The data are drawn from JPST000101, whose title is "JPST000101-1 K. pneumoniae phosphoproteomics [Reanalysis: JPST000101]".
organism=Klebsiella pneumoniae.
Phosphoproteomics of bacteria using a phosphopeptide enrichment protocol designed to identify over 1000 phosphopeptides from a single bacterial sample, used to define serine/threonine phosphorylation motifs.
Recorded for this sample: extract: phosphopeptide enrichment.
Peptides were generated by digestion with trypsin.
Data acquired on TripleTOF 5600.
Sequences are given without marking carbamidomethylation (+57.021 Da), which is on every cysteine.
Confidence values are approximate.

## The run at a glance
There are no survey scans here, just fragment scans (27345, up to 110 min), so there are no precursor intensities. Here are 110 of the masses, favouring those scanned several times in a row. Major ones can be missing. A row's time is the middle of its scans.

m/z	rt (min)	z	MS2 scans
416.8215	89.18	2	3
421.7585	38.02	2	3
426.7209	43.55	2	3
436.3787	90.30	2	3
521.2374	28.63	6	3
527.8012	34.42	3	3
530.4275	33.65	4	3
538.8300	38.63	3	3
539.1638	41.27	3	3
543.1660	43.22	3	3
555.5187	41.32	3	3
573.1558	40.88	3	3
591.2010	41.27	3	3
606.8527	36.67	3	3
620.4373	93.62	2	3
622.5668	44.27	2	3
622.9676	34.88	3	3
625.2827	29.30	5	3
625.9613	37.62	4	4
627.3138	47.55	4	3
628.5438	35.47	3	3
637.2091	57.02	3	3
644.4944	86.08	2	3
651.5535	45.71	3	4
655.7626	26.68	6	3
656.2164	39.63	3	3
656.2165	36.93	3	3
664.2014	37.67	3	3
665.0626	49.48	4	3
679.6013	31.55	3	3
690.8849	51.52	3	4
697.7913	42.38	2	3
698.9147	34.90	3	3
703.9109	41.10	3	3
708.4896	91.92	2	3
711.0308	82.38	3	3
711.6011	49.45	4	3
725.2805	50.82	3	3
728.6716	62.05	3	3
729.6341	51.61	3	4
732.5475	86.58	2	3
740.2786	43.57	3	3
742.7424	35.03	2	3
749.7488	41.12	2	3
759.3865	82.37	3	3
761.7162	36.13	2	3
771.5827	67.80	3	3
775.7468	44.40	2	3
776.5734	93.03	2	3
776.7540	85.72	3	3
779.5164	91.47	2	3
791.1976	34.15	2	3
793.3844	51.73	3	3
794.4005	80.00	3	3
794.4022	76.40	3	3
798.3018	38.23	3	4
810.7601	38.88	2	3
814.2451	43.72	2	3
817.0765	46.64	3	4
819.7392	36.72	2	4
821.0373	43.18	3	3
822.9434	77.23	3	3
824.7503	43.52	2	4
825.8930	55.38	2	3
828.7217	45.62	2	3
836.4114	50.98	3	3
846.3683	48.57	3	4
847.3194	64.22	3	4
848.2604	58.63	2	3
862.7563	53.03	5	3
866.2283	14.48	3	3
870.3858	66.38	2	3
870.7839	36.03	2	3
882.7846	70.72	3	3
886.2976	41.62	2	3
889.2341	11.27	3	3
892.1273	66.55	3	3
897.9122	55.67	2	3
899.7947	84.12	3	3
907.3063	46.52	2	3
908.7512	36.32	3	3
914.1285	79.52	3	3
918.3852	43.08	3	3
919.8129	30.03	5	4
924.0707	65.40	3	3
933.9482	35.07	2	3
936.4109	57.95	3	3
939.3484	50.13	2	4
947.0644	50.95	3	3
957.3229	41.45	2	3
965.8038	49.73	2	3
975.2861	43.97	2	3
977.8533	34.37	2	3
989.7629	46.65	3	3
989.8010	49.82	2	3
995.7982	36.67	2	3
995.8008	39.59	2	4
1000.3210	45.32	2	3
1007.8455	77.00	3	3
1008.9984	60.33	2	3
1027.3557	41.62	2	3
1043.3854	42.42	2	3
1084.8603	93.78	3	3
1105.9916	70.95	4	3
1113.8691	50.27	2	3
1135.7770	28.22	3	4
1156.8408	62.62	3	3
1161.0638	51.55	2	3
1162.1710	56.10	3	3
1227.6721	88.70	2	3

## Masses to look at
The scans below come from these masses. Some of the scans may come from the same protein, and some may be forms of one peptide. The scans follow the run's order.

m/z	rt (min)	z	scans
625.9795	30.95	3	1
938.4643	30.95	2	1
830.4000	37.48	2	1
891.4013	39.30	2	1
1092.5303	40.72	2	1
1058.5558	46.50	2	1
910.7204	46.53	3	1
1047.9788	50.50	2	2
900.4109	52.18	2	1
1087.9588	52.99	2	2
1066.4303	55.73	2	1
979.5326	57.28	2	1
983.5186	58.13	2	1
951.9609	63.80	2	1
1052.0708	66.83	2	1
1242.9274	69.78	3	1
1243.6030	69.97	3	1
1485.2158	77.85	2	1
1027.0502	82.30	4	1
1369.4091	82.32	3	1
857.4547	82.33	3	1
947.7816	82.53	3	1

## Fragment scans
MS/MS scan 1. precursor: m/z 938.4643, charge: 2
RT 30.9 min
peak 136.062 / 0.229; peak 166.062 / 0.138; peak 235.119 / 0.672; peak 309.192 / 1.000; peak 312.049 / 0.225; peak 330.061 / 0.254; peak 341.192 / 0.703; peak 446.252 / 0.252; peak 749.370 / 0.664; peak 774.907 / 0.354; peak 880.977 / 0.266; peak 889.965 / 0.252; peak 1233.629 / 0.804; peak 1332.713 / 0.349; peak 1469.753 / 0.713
Peptide call: T(ph)KPHVNVGTIGHVDHGK
Posterior probability: 90%
Fragment ions:
235.119	internal-PH
309.192	b3-98
341.192	y3
446.252	b4-98
749.370	y7
774.907	y15-18^2
1233.629	y12
1332.713	y13
1469.753	y14

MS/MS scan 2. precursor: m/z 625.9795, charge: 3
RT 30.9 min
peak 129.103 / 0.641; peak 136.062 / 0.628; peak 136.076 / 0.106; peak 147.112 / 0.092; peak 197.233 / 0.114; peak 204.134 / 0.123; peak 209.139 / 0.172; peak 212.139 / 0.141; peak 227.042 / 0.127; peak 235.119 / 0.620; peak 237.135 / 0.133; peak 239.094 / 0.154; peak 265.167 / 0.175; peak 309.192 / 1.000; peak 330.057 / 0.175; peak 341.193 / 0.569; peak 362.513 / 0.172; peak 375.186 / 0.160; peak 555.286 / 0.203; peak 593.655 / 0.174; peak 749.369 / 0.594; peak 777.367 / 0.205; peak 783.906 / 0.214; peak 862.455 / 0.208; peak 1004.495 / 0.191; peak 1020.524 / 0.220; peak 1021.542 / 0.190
Peptide call: T(ph)KPHVNVGTIGHVDHGK
Posterior probability: 99%
Fragment ions:
129.103	y1-18
147.112	y1
204.134	y2
209.139	internal-HV-28
212.139	b2-98
235.119	internal-PH
237.135	internal-HV
309.192	b3-98
341.193	y3
375.186	y7^2
555.286	y5
749.369	y7
783.906	y15^2
862.455	y8
1020.524	y10

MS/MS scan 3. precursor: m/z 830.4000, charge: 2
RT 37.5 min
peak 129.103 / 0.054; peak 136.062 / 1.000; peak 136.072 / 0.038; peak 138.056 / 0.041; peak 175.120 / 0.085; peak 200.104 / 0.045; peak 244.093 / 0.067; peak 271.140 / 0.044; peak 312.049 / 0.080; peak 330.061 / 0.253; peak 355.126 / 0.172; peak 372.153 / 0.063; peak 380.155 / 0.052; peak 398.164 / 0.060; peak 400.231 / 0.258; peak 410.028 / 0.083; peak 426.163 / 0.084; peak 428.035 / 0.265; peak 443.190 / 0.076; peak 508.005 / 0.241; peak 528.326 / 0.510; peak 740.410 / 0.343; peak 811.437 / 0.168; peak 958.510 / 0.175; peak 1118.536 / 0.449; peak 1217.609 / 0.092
Peptide call: N(deam)GAQAVCFAPDKPQR
Posterior probability: 85%
Close rivals: other (confidence 15%)
Fragment ions:
175.120	y1
200.104	internal-AQ
244.093	b3
271.140	internal-AQA
355.126	b4-17
372.153	b4
400.231	y3
426.163	b5-17
443.190	b5
528.326	y4
740.410	y6
811.437	y7
958.510	y8
1118.536	y9
1217.609	y10

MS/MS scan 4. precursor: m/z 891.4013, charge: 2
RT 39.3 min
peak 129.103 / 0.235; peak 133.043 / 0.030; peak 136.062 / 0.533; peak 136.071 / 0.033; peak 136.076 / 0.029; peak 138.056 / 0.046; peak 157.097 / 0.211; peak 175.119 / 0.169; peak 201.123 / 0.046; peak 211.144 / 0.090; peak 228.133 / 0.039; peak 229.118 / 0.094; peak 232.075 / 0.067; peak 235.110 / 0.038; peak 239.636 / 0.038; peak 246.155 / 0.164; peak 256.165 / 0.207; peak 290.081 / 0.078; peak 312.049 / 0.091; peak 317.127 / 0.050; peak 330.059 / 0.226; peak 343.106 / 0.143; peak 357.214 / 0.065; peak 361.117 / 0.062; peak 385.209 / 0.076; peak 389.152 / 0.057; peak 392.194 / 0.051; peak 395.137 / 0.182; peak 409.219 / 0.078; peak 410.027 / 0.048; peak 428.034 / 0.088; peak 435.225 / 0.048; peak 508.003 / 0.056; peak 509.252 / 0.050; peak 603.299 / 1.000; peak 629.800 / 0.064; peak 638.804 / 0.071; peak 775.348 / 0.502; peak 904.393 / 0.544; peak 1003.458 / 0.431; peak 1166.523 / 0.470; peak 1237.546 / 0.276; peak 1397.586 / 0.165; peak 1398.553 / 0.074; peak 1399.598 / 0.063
Peptide call: GVVECAYVEGDGHYAR
Posterior probability: 99%
Fragment ions:
129.103	a2
133.043	C(cam) immonium
136.076	Y immonium
157.097	b2
175.119	y1
201.123	internal-VE-28
229.118	internal-VE
232.075	internal-CA
235.110	internal-AY
246.155	y2
256.165	b3
290.081	internal-EC
343.106	internal-ECA-18
357.214	a4
361.117	internal-ECA
385.209	b4
392.194	y3-17
395.137	internal-CAY
409.219	y3
603.299	y5
775.348	y7
904.393	y8
1003.458	y9
1166.523	y10
1237.546	y11
1397.586	y12

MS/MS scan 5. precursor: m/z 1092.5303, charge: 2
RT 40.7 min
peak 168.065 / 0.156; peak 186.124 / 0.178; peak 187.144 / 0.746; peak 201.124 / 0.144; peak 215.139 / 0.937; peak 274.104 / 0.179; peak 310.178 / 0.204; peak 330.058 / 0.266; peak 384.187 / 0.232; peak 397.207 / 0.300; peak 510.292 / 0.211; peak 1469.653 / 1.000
Peptide call: TIVTDGKPQTDNDTGMISYK
Posterior probability: 90%
Fragment ions:
186.124	internal-GK
187.144	a2
201.124	internal-VT
215.139	b2
274.104	internal-TDG
310.178	y2
397.207	y3
510.292	y4
1469.653	y13

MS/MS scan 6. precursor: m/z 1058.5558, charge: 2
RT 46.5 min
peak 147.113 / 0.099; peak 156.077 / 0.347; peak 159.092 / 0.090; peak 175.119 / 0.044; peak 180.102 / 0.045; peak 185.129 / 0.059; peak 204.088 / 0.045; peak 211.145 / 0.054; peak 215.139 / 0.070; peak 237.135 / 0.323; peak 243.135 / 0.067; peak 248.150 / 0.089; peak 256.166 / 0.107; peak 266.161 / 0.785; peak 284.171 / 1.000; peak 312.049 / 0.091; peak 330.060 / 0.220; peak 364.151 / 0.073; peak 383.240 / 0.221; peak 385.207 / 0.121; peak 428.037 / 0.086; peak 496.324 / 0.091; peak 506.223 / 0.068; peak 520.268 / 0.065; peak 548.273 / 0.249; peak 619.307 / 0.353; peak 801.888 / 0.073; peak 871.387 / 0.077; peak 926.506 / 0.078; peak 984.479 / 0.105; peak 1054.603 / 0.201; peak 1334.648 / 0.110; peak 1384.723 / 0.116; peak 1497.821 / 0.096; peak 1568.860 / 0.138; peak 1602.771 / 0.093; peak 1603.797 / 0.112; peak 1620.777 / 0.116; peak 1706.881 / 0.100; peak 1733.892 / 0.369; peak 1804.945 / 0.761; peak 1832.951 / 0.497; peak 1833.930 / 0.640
Peptide call: AAIEYAITNDRDSVTLVHK
Posterior probability: 99%
Fragment ions:
147.113	y1
185.129	internal-AI
215.139	internal-IT
237.135	internal-VH
243.135	internal-IE
256.166	b3
266.161	y2-18
284.171	y2
364.151	internal-EYA
383.240	y3
385.207	b4
496.324	y4
548.273	b5
619.307	b6
801.888	b15-18^2
1054.603	y9
1384.723	y12
1497.821	y13
1568.860	y14
1602.771	b15-18
1620.777	b15
1733.892	b16
1804.945	a17
1832.951	b17

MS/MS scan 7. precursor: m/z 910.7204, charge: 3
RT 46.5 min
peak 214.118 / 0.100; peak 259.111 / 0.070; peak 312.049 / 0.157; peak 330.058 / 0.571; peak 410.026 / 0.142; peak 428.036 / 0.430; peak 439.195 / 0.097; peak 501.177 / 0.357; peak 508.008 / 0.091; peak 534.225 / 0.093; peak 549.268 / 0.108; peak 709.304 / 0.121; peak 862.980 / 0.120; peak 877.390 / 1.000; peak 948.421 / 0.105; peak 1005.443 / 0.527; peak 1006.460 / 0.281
Peptide call: NVGSFDNSDENVGSGM(ox)VGAPACGDVMK
Posterior probability: 60%
Close rivals: other (confidence 40%)
Fragment ions:
214.118	b2
439.195	y8^2
501.177	internal-PACGD
549.268	y5
709.304	y6
877.390	y8
948.421	y9
1005.443	y10

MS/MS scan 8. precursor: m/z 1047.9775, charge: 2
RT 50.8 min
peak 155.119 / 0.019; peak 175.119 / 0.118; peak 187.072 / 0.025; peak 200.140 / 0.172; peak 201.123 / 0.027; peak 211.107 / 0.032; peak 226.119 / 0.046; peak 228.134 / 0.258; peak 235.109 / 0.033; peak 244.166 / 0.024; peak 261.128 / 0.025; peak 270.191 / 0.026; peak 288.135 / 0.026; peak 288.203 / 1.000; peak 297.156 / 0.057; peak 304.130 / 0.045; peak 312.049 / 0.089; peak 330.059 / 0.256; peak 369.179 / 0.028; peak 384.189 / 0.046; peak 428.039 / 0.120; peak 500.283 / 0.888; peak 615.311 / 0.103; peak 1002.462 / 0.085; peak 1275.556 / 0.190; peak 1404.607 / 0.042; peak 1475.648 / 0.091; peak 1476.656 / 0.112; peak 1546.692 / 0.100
Peptide call: NLSSFAAEGSECQVDPDLR
Posterior probability: 99%
Fragment ions:
175.119	y1
187.072	internal-EG
200.140	a2
201.123	internal-LS
211.107	b2-17
228.134	b2
235.109	internal-SF
270.191	y2-18
288.203	y2
297.156	b3-18
384.189	b4-18
500.283	y4
615.311	y5
1002.462	y8
1275.556	y11
1404.607	y12
1475.648	y13
1476.656	y13 13C
1546.692	y14

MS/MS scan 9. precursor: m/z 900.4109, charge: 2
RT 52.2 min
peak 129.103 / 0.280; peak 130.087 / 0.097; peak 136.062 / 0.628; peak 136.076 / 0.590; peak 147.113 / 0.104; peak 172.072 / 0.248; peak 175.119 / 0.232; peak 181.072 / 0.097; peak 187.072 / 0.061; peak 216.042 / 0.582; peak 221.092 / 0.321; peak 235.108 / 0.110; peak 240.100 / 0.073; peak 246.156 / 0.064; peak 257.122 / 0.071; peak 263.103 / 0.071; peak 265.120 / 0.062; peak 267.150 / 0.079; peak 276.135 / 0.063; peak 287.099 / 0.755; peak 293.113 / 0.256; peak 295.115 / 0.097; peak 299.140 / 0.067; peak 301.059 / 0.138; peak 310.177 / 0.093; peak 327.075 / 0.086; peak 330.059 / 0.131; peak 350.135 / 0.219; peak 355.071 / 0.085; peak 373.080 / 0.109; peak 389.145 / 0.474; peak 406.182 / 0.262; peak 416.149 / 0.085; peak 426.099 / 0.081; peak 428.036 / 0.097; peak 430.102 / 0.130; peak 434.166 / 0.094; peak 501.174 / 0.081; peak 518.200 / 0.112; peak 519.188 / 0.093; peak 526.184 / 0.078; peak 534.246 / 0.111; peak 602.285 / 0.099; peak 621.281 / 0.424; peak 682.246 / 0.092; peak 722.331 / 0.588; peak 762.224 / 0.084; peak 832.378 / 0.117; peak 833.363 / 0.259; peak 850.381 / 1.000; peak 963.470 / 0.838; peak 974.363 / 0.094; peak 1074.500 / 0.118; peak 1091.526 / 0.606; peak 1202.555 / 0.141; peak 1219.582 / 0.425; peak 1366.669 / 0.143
Peptide call: GNDFFQQIQTSQCAR
Posterior probability: 99%
Fragment ions:
172.072	b2
175.119	y1
235.108	internal-DF-28
246.156	y2
257.122	internal-QQ
263.103	internal-DF
276.135	internal-FQ
287.099	b3
406.182	y3
434.166	b4
534.246	y4
621.281	y5
722.331	y6
832.378	y7-18
833.363	y7-17
850.381	y7
963.470	y8
1074.500	y9-17
1091.526	y9
1202.555	y10-17
1219.582	y10
1366.669	y11

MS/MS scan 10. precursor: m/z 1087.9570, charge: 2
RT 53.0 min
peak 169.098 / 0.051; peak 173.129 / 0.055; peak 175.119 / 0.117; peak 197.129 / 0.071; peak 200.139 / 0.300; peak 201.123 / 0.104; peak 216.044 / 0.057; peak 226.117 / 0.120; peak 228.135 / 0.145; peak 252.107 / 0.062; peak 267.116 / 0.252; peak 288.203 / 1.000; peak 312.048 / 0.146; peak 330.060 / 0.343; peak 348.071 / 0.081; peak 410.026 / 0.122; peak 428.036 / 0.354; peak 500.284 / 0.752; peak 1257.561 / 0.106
Against scan 8, the neutral mass is about 79.96 Da heavier. Recurring here: scan 8's b2, y1, y2 and y4.
Peptide call: NLSSFAAEGS(ph)ECQVDPDLR
Posterior probability: 85%
Close rivals: other (confidence 15%)
Fragment ions:
173.129	internal-LS-28
175.119	y1
200.139	a2
201.123	internal-LS
228.135	b2
288.203	y2
500.284	y4
1257.561	y11-98

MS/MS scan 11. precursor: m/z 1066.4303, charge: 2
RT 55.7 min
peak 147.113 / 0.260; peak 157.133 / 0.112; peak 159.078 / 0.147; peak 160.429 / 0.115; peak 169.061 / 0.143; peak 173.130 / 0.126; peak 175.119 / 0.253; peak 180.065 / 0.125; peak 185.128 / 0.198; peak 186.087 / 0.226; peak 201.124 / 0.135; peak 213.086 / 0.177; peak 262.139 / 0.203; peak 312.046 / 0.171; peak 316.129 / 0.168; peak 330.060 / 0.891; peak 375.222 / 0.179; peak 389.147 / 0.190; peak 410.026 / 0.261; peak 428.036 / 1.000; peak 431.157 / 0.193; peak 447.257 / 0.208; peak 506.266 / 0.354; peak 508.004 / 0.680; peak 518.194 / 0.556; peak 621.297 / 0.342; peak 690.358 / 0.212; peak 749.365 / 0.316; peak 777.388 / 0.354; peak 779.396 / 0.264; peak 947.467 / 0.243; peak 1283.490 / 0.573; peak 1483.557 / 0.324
Peptide call: EGFDSLAESSEDEDDMLDK
Posterior probability: 90%
Fragment ions:
147.113	y1
159.078	a2
169.061	b2-18
262.139	y2
316.129	b3-18
375.222	y3
431.157	b4-18
506.266	y4
518.194	b5-18
621.297	y5
1283.490	y11
1483.557	y13

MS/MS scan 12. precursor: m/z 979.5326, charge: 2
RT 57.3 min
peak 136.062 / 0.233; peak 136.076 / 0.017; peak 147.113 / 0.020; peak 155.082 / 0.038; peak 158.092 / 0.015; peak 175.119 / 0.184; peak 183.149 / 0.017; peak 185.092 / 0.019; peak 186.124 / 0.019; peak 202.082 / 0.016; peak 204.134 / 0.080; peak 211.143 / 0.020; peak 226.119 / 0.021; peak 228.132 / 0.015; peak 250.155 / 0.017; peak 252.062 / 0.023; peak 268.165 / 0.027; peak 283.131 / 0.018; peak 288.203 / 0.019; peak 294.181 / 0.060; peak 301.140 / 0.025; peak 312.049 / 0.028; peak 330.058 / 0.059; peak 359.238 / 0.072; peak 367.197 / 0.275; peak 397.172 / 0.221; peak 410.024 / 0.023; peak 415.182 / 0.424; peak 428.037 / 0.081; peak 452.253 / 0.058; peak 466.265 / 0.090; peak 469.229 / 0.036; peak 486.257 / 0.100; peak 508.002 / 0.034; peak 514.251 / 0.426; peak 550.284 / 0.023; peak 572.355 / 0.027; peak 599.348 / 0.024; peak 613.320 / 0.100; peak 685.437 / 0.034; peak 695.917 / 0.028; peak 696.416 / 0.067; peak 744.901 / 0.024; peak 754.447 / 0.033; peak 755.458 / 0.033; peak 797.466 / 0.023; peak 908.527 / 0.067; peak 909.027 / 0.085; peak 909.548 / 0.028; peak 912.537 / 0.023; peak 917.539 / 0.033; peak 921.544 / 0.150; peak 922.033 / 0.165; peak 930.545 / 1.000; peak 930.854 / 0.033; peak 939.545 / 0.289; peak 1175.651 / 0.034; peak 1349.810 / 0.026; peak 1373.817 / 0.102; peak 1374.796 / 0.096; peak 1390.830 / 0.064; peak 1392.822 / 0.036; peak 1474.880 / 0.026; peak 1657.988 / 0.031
Peptide call: GPLTTPVGGGIRS(ph)LNVALR
Posterior probability: 99%
Fragment ions:
155.082	b2
158.092	y1-17
175.119	y1
228.132	internal-GGI
250.155	b3-18
268.165	b3
288.203	y2
359.238	y3
452.253	b5-18
572.355	y5
685.437	y6
695.917	y14-98^2
744.901	y14^2
754.447	y7-98
930.545	prec-98^2
1175.651	b13-98
1390.830	y14-98

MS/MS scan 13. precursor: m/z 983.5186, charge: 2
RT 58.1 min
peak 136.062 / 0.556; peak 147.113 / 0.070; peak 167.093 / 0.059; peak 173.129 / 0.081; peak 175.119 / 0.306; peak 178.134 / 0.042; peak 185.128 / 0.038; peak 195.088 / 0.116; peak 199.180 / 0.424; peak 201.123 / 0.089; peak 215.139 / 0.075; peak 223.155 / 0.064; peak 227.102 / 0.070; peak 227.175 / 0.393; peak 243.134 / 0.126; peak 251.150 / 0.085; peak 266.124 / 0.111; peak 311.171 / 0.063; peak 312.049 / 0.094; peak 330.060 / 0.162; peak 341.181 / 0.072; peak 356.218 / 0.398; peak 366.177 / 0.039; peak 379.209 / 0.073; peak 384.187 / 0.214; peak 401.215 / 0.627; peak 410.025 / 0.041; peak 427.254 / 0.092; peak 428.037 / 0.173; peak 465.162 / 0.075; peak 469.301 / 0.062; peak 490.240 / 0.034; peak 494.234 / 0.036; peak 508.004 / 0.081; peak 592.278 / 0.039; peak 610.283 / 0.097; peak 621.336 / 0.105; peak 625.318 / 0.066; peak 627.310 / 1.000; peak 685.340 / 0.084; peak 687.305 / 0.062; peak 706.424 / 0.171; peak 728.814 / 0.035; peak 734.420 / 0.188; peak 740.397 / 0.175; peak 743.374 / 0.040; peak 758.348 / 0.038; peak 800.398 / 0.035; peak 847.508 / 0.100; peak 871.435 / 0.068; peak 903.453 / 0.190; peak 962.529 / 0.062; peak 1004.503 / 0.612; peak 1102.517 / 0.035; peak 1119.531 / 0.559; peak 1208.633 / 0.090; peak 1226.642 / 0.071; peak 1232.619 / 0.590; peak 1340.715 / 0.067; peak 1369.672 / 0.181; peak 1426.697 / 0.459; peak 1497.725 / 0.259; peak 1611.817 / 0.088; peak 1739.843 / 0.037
Peptide call: IIELAGHLDTYIPEPER
Posterior probability: 99%
Fragment ions:
167.093	internal-GH-28
175.119	y1
185.128	internal-LA
195.088	internal-GH
199.180	a2
215.139	internal-IE-28
223.155	internal-HL-28
227.102	internal-PE
227.175	b2
243.134	internal-IE
251.150	internal-HL
266.124	internal-AGH
356.218	b3
366.177	internal-HLD
379.209	internal-LAGH
384.187	y3-17
401.215	y3
427.254	internal-IELA
469.301	b4
610.283	y5-17
627.310	y5
685.340	y11^2
706.424	a7
734.420	b7
740.397	y6
847.508	b8
903.453	y7
962.529	b9
1004.503	y8
1119.531	y9
1208.633	b11-18
1226.642	b11
1232.619	y10
1369.672	y11
1426.697	y12
1497.725	y13

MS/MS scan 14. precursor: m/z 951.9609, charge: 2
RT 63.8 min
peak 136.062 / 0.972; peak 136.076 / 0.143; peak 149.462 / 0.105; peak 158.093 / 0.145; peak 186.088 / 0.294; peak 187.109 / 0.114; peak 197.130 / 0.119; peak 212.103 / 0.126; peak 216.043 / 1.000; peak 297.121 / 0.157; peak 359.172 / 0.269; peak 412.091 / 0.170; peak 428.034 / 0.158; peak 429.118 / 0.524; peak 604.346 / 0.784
Peptide call: NAY(ph)VGPGANVYIPNFVK
Posterior probability: 60%
Close rivals: other (confidence 40%)
Fragment ions:
136.076	Y immonium
158.093	a2
186.088	b2
212.103	internal-PN
216.043	Y(ph) immonium
359.172	internal-PNF
412.091	b3-17
429.118	b3
604.346	y5

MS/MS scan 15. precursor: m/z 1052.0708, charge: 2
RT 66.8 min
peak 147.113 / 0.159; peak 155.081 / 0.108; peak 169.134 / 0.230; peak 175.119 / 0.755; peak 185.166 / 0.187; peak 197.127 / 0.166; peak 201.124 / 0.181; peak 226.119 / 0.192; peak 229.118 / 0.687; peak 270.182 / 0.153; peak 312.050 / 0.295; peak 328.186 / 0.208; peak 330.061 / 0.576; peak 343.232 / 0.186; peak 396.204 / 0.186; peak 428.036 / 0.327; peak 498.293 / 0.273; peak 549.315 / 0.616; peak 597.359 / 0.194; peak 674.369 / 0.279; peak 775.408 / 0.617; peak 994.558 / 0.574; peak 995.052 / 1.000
Peptide call: DLVLGVVSQNFRPEFINR
Posterior probability: 90%
Fragment ions:
175.119	y1
201.124	a2
229.118	b2
270.182	internal-VLG
328.186	b3
498.293	b5
549.315	y4
597.359	b6
775.408	y6
994.558	y17^2
995.052	y17^2 13C

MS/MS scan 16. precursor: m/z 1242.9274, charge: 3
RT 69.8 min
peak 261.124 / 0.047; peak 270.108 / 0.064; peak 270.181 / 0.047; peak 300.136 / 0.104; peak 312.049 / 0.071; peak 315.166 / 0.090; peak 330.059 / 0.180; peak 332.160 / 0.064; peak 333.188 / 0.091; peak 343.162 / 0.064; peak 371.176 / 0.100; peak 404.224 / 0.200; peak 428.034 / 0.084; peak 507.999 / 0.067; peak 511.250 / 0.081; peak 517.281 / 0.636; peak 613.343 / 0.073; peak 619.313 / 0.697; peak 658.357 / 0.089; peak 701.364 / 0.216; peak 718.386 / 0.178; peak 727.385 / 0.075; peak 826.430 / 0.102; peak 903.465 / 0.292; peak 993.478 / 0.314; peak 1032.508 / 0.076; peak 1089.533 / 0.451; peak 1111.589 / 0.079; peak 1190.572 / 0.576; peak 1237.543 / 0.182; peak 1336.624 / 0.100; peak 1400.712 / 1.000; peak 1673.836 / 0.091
Peptide call: VVASQGQGQSFEIQATSVEVTGWVEDPDTYPMAAK isolated at M+1
Posterior probability: 55%
Close rivals: other (confidence 45%)
Fragment ions:
270.181	b3
300.136	internal-PMA
332.160	y6-17^2
371.176	internal-PMAA
517.281	y5
993.478	y9
1089.533	b11
1237.543	y11
1336.624	y12

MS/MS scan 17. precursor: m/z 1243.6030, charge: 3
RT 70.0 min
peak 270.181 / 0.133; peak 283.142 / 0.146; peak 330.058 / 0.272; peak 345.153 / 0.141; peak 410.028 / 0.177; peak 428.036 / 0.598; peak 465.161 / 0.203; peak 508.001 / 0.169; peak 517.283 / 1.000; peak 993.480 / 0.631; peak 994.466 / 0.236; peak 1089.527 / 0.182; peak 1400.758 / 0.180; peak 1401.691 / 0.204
Peptide call: VVASQGQGQSFEIQATSVEVTGWVEDPDTYPMAAK isolated at M+3
Posterior probability: 55%
Close rivals: other (confidence 45%)
Fragment ions:
270.181	b3
517.283	y5
993.480	y9
1089.527	b11

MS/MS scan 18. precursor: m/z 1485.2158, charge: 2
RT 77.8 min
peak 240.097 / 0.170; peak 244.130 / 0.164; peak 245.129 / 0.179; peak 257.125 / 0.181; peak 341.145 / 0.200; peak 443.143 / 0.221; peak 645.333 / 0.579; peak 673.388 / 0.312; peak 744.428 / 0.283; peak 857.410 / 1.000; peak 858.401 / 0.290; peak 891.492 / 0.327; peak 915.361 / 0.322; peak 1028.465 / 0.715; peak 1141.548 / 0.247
Peptide call: KDDTEYYLLSSDYVSVAEFAGQEVLK
Posterior probability: 90%
Fragment ions:
244.130	b2
257.125	internal-AGQ
341.145	b3-18
673.388	y6
744.428	y7
891.492	y8
915.361	b7
1028.465	b8
1141.548	b9

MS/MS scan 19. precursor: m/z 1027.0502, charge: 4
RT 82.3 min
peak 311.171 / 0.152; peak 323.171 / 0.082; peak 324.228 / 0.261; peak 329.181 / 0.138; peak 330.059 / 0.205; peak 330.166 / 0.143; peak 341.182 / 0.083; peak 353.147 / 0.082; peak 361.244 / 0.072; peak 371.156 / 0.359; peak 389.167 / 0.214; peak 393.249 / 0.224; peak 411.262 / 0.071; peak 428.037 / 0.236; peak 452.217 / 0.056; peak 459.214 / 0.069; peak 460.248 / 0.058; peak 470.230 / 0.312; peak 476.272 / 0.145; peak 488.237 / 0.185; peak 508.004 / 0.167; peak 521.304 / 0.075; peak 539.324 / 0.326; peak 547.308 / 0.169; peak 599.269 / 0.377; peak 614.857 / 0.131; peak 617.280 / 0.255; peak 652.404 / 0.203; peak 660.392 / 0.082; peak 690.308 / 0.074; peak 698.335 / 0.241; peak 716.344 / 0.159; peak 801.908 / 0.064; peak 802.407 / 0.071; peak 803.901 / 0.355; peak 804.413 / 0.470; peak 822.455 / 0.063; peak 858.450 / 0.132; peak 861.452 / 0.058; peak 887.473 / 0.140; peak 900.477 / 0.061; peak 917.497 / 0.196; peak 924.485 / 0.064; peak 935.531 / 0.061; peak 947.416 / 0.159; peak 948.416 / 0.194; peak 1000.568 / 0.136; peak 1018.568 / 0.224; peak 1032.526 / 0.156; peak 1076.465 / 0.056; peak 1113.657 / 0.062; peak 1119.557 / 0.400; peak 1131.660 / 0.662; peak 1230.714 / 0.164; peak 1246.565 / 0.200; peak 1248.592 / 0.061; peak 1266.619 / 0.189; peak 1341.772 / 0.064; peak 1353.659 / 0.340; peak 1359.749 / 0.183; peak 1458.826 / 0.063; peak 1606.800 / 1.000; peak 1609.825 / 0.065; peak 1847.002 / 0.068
Peptide call: SATEVEVPVIGGHSGVTILPLLSQIPGVSFSDQEIADLTK isolated at M+1
Posterior probability: 90%
Fragment ions:
311.171	internal-LSQ-18
324.228	internal-ILP
329.181	internal-LSQ
330.166	internal-TEV
341.182	internal-PGVS
361.244	y3
371.156	b4-18
389.167	b4
411.262	internal-PLLS
470.230	b5-18
476.272	y4
488.237	b5
539.324	internal-PLLSQ
547.308	y5
599.269	b6-18
617.280	b6
652.404	internal-PLLSQI
660.392	y6
698.335	b7-18
716.344	b7
801.908	b17-18^2
802.407	b17-18^2 13C
803.901	y15^2
858.450	b18-18^2
900.477	y8-17
917.497	y8
924.485	y17^2
1032.526	y9
1119.557	y10
1266.619	y11
1353.659	y12
1606.800	y15
1847.002	b19

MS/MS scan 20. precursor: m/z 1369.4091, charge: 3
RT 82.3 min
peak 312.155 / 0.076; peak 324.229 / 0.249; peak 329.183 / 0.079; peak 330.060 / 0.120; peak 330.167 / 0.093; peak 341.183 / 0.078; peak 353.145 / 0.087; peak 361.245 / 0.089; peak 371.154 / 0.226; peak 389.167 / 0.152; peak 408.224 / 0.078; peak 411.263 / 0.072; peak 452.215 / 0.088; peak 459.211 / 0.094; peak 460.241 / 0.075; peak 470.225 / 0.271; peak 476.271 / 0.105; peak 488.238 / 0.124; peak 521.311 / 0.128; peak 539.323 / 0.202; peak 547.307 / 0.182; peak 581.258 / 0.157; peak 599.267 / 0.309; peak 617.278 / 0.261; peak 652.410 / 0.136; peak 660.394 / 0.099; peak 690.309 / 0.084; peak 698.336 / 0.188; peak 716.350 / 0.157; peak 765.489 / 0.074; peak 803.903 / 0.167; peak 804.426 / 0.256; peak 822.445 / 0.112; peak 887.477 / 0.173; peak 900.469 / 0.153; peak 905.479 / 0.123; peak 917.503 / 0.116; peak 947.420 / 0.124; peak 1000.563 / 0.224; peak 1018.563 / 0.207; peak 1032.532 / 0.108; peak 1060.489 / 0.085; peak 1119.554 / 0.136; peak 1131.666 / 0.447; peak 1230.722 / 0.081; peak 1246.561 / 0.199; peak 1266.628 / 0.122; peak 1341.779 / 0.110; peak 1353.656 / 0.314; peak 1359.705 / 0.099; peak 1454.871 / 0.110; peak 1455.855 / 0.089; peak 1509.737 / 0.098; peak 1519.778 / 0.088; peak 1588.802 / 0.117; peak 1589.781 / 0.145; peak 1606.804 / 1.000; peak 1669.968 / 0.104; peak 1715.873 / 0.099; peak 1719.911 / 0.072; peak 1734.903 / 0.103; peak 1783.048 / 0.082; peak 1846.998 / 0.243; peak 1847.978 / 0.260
Peptide call: SATEVEVPVIGGHSGVTILPLLSQIPGVSFSDQEIADLTK isolated at M+2
Posterior probability: 90%
Fragment ions:
312.155	internal-TEV-18
324.229	internal-ILP
329.183	internal-LSQ
330.167	internal-TEV
341.183	internal-PGVS
361.245	y3
371.154	b4-18
389.167	b4
411.263	internal-PLLS
459.211	internal-TEVE
460.241	a5
470.225	b5-18
476.271	y4
488.238	b5
539.323	internal-PLLSQ
547.307	y5
599.267	b6-18
617.278	b6
660.394	y6
698.336	b7-18
716.350	b7
803.903	y15^2
900.469	y8-17
917.503	y8
1032.532	y9
1119.554	y10
1266.628	y11
1353.656	y12
1509.737	y14
1519.778	b16
1588.802	y15-18
1589.781	y15-17
1606.804	y15
1715.873	b18-18
1719.911	y16
1846.998	b19

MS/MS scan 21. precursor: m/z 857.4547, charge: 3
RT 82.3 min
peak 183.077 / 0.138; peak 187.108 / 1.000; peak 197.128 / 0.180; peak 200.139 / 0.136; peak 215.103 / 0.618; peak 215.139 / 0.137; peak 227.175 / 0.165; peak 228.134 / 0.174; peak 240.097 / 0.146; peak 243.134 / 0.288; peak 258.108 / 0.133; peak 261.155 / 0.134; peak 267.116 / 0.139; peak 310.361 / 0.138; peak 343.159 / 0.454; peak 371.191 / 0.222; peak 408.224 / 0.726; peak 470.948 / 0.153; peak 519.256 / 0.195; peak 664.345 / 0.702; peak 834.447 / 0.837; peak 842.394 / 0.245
Peptide call: DVQLEQELLLEAQNLGLGAQFGGK
Posterior probability: 90%
Fragment ions:
187.108	a2
200.139	internal-VQ-28
215.103	b2
215.139	internal-LE-28
227.175	internal-LL
228.134	internal-VQ
240.097	internal-EQ-18
243.134	internal-LE
258.108	internal-EQ
261.155	y3
343.159	b3
371.191	internal-QLE
408.224	y4
519.256	y5-17
664.345	y7
834.447	y9
842.394	b7

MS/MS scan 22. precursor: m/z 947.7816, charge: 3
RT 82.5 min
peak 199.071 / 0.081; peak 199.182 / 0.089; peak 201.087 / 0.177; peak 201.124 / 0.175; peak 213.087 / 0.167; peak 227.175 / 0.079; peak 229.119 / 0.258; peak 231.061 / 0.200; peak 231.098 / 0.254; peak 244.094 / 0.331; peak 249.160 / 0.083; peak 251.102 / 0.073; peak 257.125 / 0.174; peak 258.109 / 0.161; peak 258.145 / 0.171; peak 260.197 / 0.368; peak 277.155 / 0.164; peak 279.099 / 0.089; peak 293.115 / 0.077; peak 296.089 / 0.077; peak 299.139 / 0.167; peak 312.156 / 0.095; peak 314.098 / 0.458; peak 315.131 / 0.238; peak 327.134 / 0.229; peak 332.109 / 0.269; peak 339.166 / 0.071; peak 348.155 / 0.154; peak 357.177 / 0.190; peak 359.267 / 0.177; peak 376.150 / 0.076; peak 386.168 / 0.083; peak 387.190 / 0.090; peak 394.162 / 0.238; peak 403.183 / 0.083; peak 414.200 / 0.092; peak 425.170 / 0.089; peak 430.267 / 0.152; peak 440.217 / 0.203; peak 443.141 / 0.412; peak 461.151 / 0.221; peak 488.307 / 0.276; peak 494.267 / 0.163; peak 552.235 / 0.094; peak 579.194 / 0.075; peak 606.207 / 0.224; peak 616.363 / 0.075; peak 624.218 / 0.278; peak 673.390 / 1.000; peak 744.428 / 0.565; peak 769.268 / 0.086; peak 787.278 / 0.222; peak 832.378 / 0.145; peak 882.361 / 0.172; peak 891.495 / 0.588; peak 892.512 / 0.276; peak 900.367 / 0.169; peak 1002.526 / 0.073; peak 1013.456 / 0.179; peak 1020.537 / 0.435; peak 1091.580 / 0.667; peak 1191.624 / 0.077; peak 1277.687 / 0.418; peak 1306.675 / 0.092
Relative to scan 18, this peptide measures about 128.09 Da lighter. Shared peaks include scan 18's y6, y7 and y8. Moved by the same mass: that scan's b7 to 787.278 (b6 here), b8 to 900.367 (b7 here), b9 to 1013.456 (b8 here).
Peptide call: DDTEYYLLSSDYVSVAEFAGQEVLK
Posterior probability: 99%
Fragment ions:
199.182	internal-LL-28
201.087	internal-AE
201.124	internal-LS
213.087	internal-TE-18
227.175	internal-LL
229.119	internal-EV
231.061	b2
231.098	internal-TE
249.160	internal-YL-28
251.102	internal-DY-28
257.125	internal-AGQ
258.109	internal-QE
258.145	internal-SVA
260.197	y2
277.155	internal-YL
279.099	internal-DY
293.115	internal-EY
299.139	internal-YY-28
314.098	b3-18
315.131	internal-GQE
327.134	internal-YY
332.109	b3
339.166	internal-QEV-18
348.155	internal-AEF
357.177	internal-QEV
359.267	y3
376.150	internal-TEY-18
386.168	internal-AGQE
387.190	internal-SVAE
394.162	internal-TEY
403.183	internal-LSSD
414.200	internal-GQEV
440.217	internal-YYL
443.141	b4-18
461.151	b4
488.307	y4
606.207	b5-18
616.363	y5
624.218	b5
673.390	y6
744.428	y7
769.268	b6-18
787.278	b6
882.361	b7-18
891.495	y8
900.367	b7
1002.526	y9-18
1013.456	b8
1020.537	y9
1091.580	y10
1277.687	y12

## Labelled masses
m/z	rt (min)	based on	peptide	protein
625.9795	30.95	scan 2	T(ph)KPHVNVGTIGHVDHGK	tufA
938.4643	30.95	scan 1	T(ph)KPHVNVGTIGHVDHGK	tufA
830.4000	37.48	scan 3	N(deam)GAQAVCFAPDKPQR	elbB
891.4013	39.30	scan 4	GVVECAYVEGDGHYAR	mdh
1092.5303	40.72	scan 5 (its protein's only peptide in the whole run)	TIVTDGKPQTDNDTGMISYK	Lipoprotein (A0A0J4XR98) (rests on one peptide)
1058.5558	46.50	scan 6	AAIEYAITNDRDSVTLVHK	icd
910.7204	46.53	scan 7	NVGSFDNSDENVGSGM(ox)VGAPACGDVMK (uncertain)	iscU, if the peptide is right
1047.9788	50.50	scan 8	NLSSFAAEGSECQVDPDLR	elbB
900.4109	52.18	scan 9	GNDFFQQIQTSQCAR	fumA
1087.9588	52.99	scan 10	NLSSFAAEGS(ph)ECQVDPDLR	elbB
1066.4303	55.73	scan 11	EGFDSLAESSEDEDDMLDK	fdx
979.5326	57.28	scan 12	GPLTTPVGGGIRS(ph)LNVALR	icd
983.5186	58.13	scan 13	IIELAGHLDTYIPEPER	tufA
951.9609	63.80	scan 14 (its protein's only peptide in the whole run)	NAY(ph)VGPGANVYIPNFVK (uncertain)	Acyltransferase (A0AAW9UUB7), if the peptide is right (rests on one peptide)
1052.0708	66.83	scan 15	DLVLGVVSQNFRPEFINR	clpB
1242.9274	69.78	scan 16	VVASQGQGQSFEIQATSVEVTGWVEDPDTYPMAAK isolated at M+1 (uncertain)	asnS, if the peptide is right
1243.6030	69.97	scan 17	VVASQGQGQSFEIQATSVEVTGWVEDPDTYPMAAK isolated at M+3 (uncertain)	asnS, if the peptide is right
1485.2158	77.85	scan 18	KDDTEYYLLSSDYVSVAEFAGQEVLK	fumA
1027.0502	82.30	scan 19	SATEVEVPVIGGHSGVTILPLLSQIPGVSFSDQEIADLTK isolated at M+1	mdh
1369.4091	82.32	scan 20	SATEVEVPVIGGHSGVTILPLLSQIPGVSFSDQEIADLTK isolated at M+2	mdh
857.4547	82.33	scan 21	DVQLEQELLLEAQNLGLGAQFGGK	fumA
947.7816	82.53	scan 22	DDTEYYLLSSDYVSVAEFAGQEVLK	fumA

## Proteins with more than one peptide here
- Scans 1, 2 and 13: 2 peptides of Elongation factor Tu (tufA, A6TEX7). These scans cover residues 9-25 and 189-205 of its 394 residues.
- Scans 3, 8 and 10: 2 peptides of Glyoxalase (elbB, A0A378B3S0). These scans cover residues 54-68 and 122-140 of its 239 residues.
- Scans 4, 19 and 20: 2 peptides of Malate dehydrogenase (mdh, A6TEQ3). These scans cover residues 165-204 and 247-262 of its 312 residues.
- Scans 6 and 12: 2 peptides of Isocitrate dehydrogenase [NADP] (icd, F1DFL4). These scans cover residues 101-119 and 212-230 of its 416 residues.
- Scans 9, 18, 21 and 22: 4 peptides of Fumarate hydratase class I (fumA, A0AAX2NGI9). These scans cover residues 16-41, 269-292 and 531-545 of its 548 residues.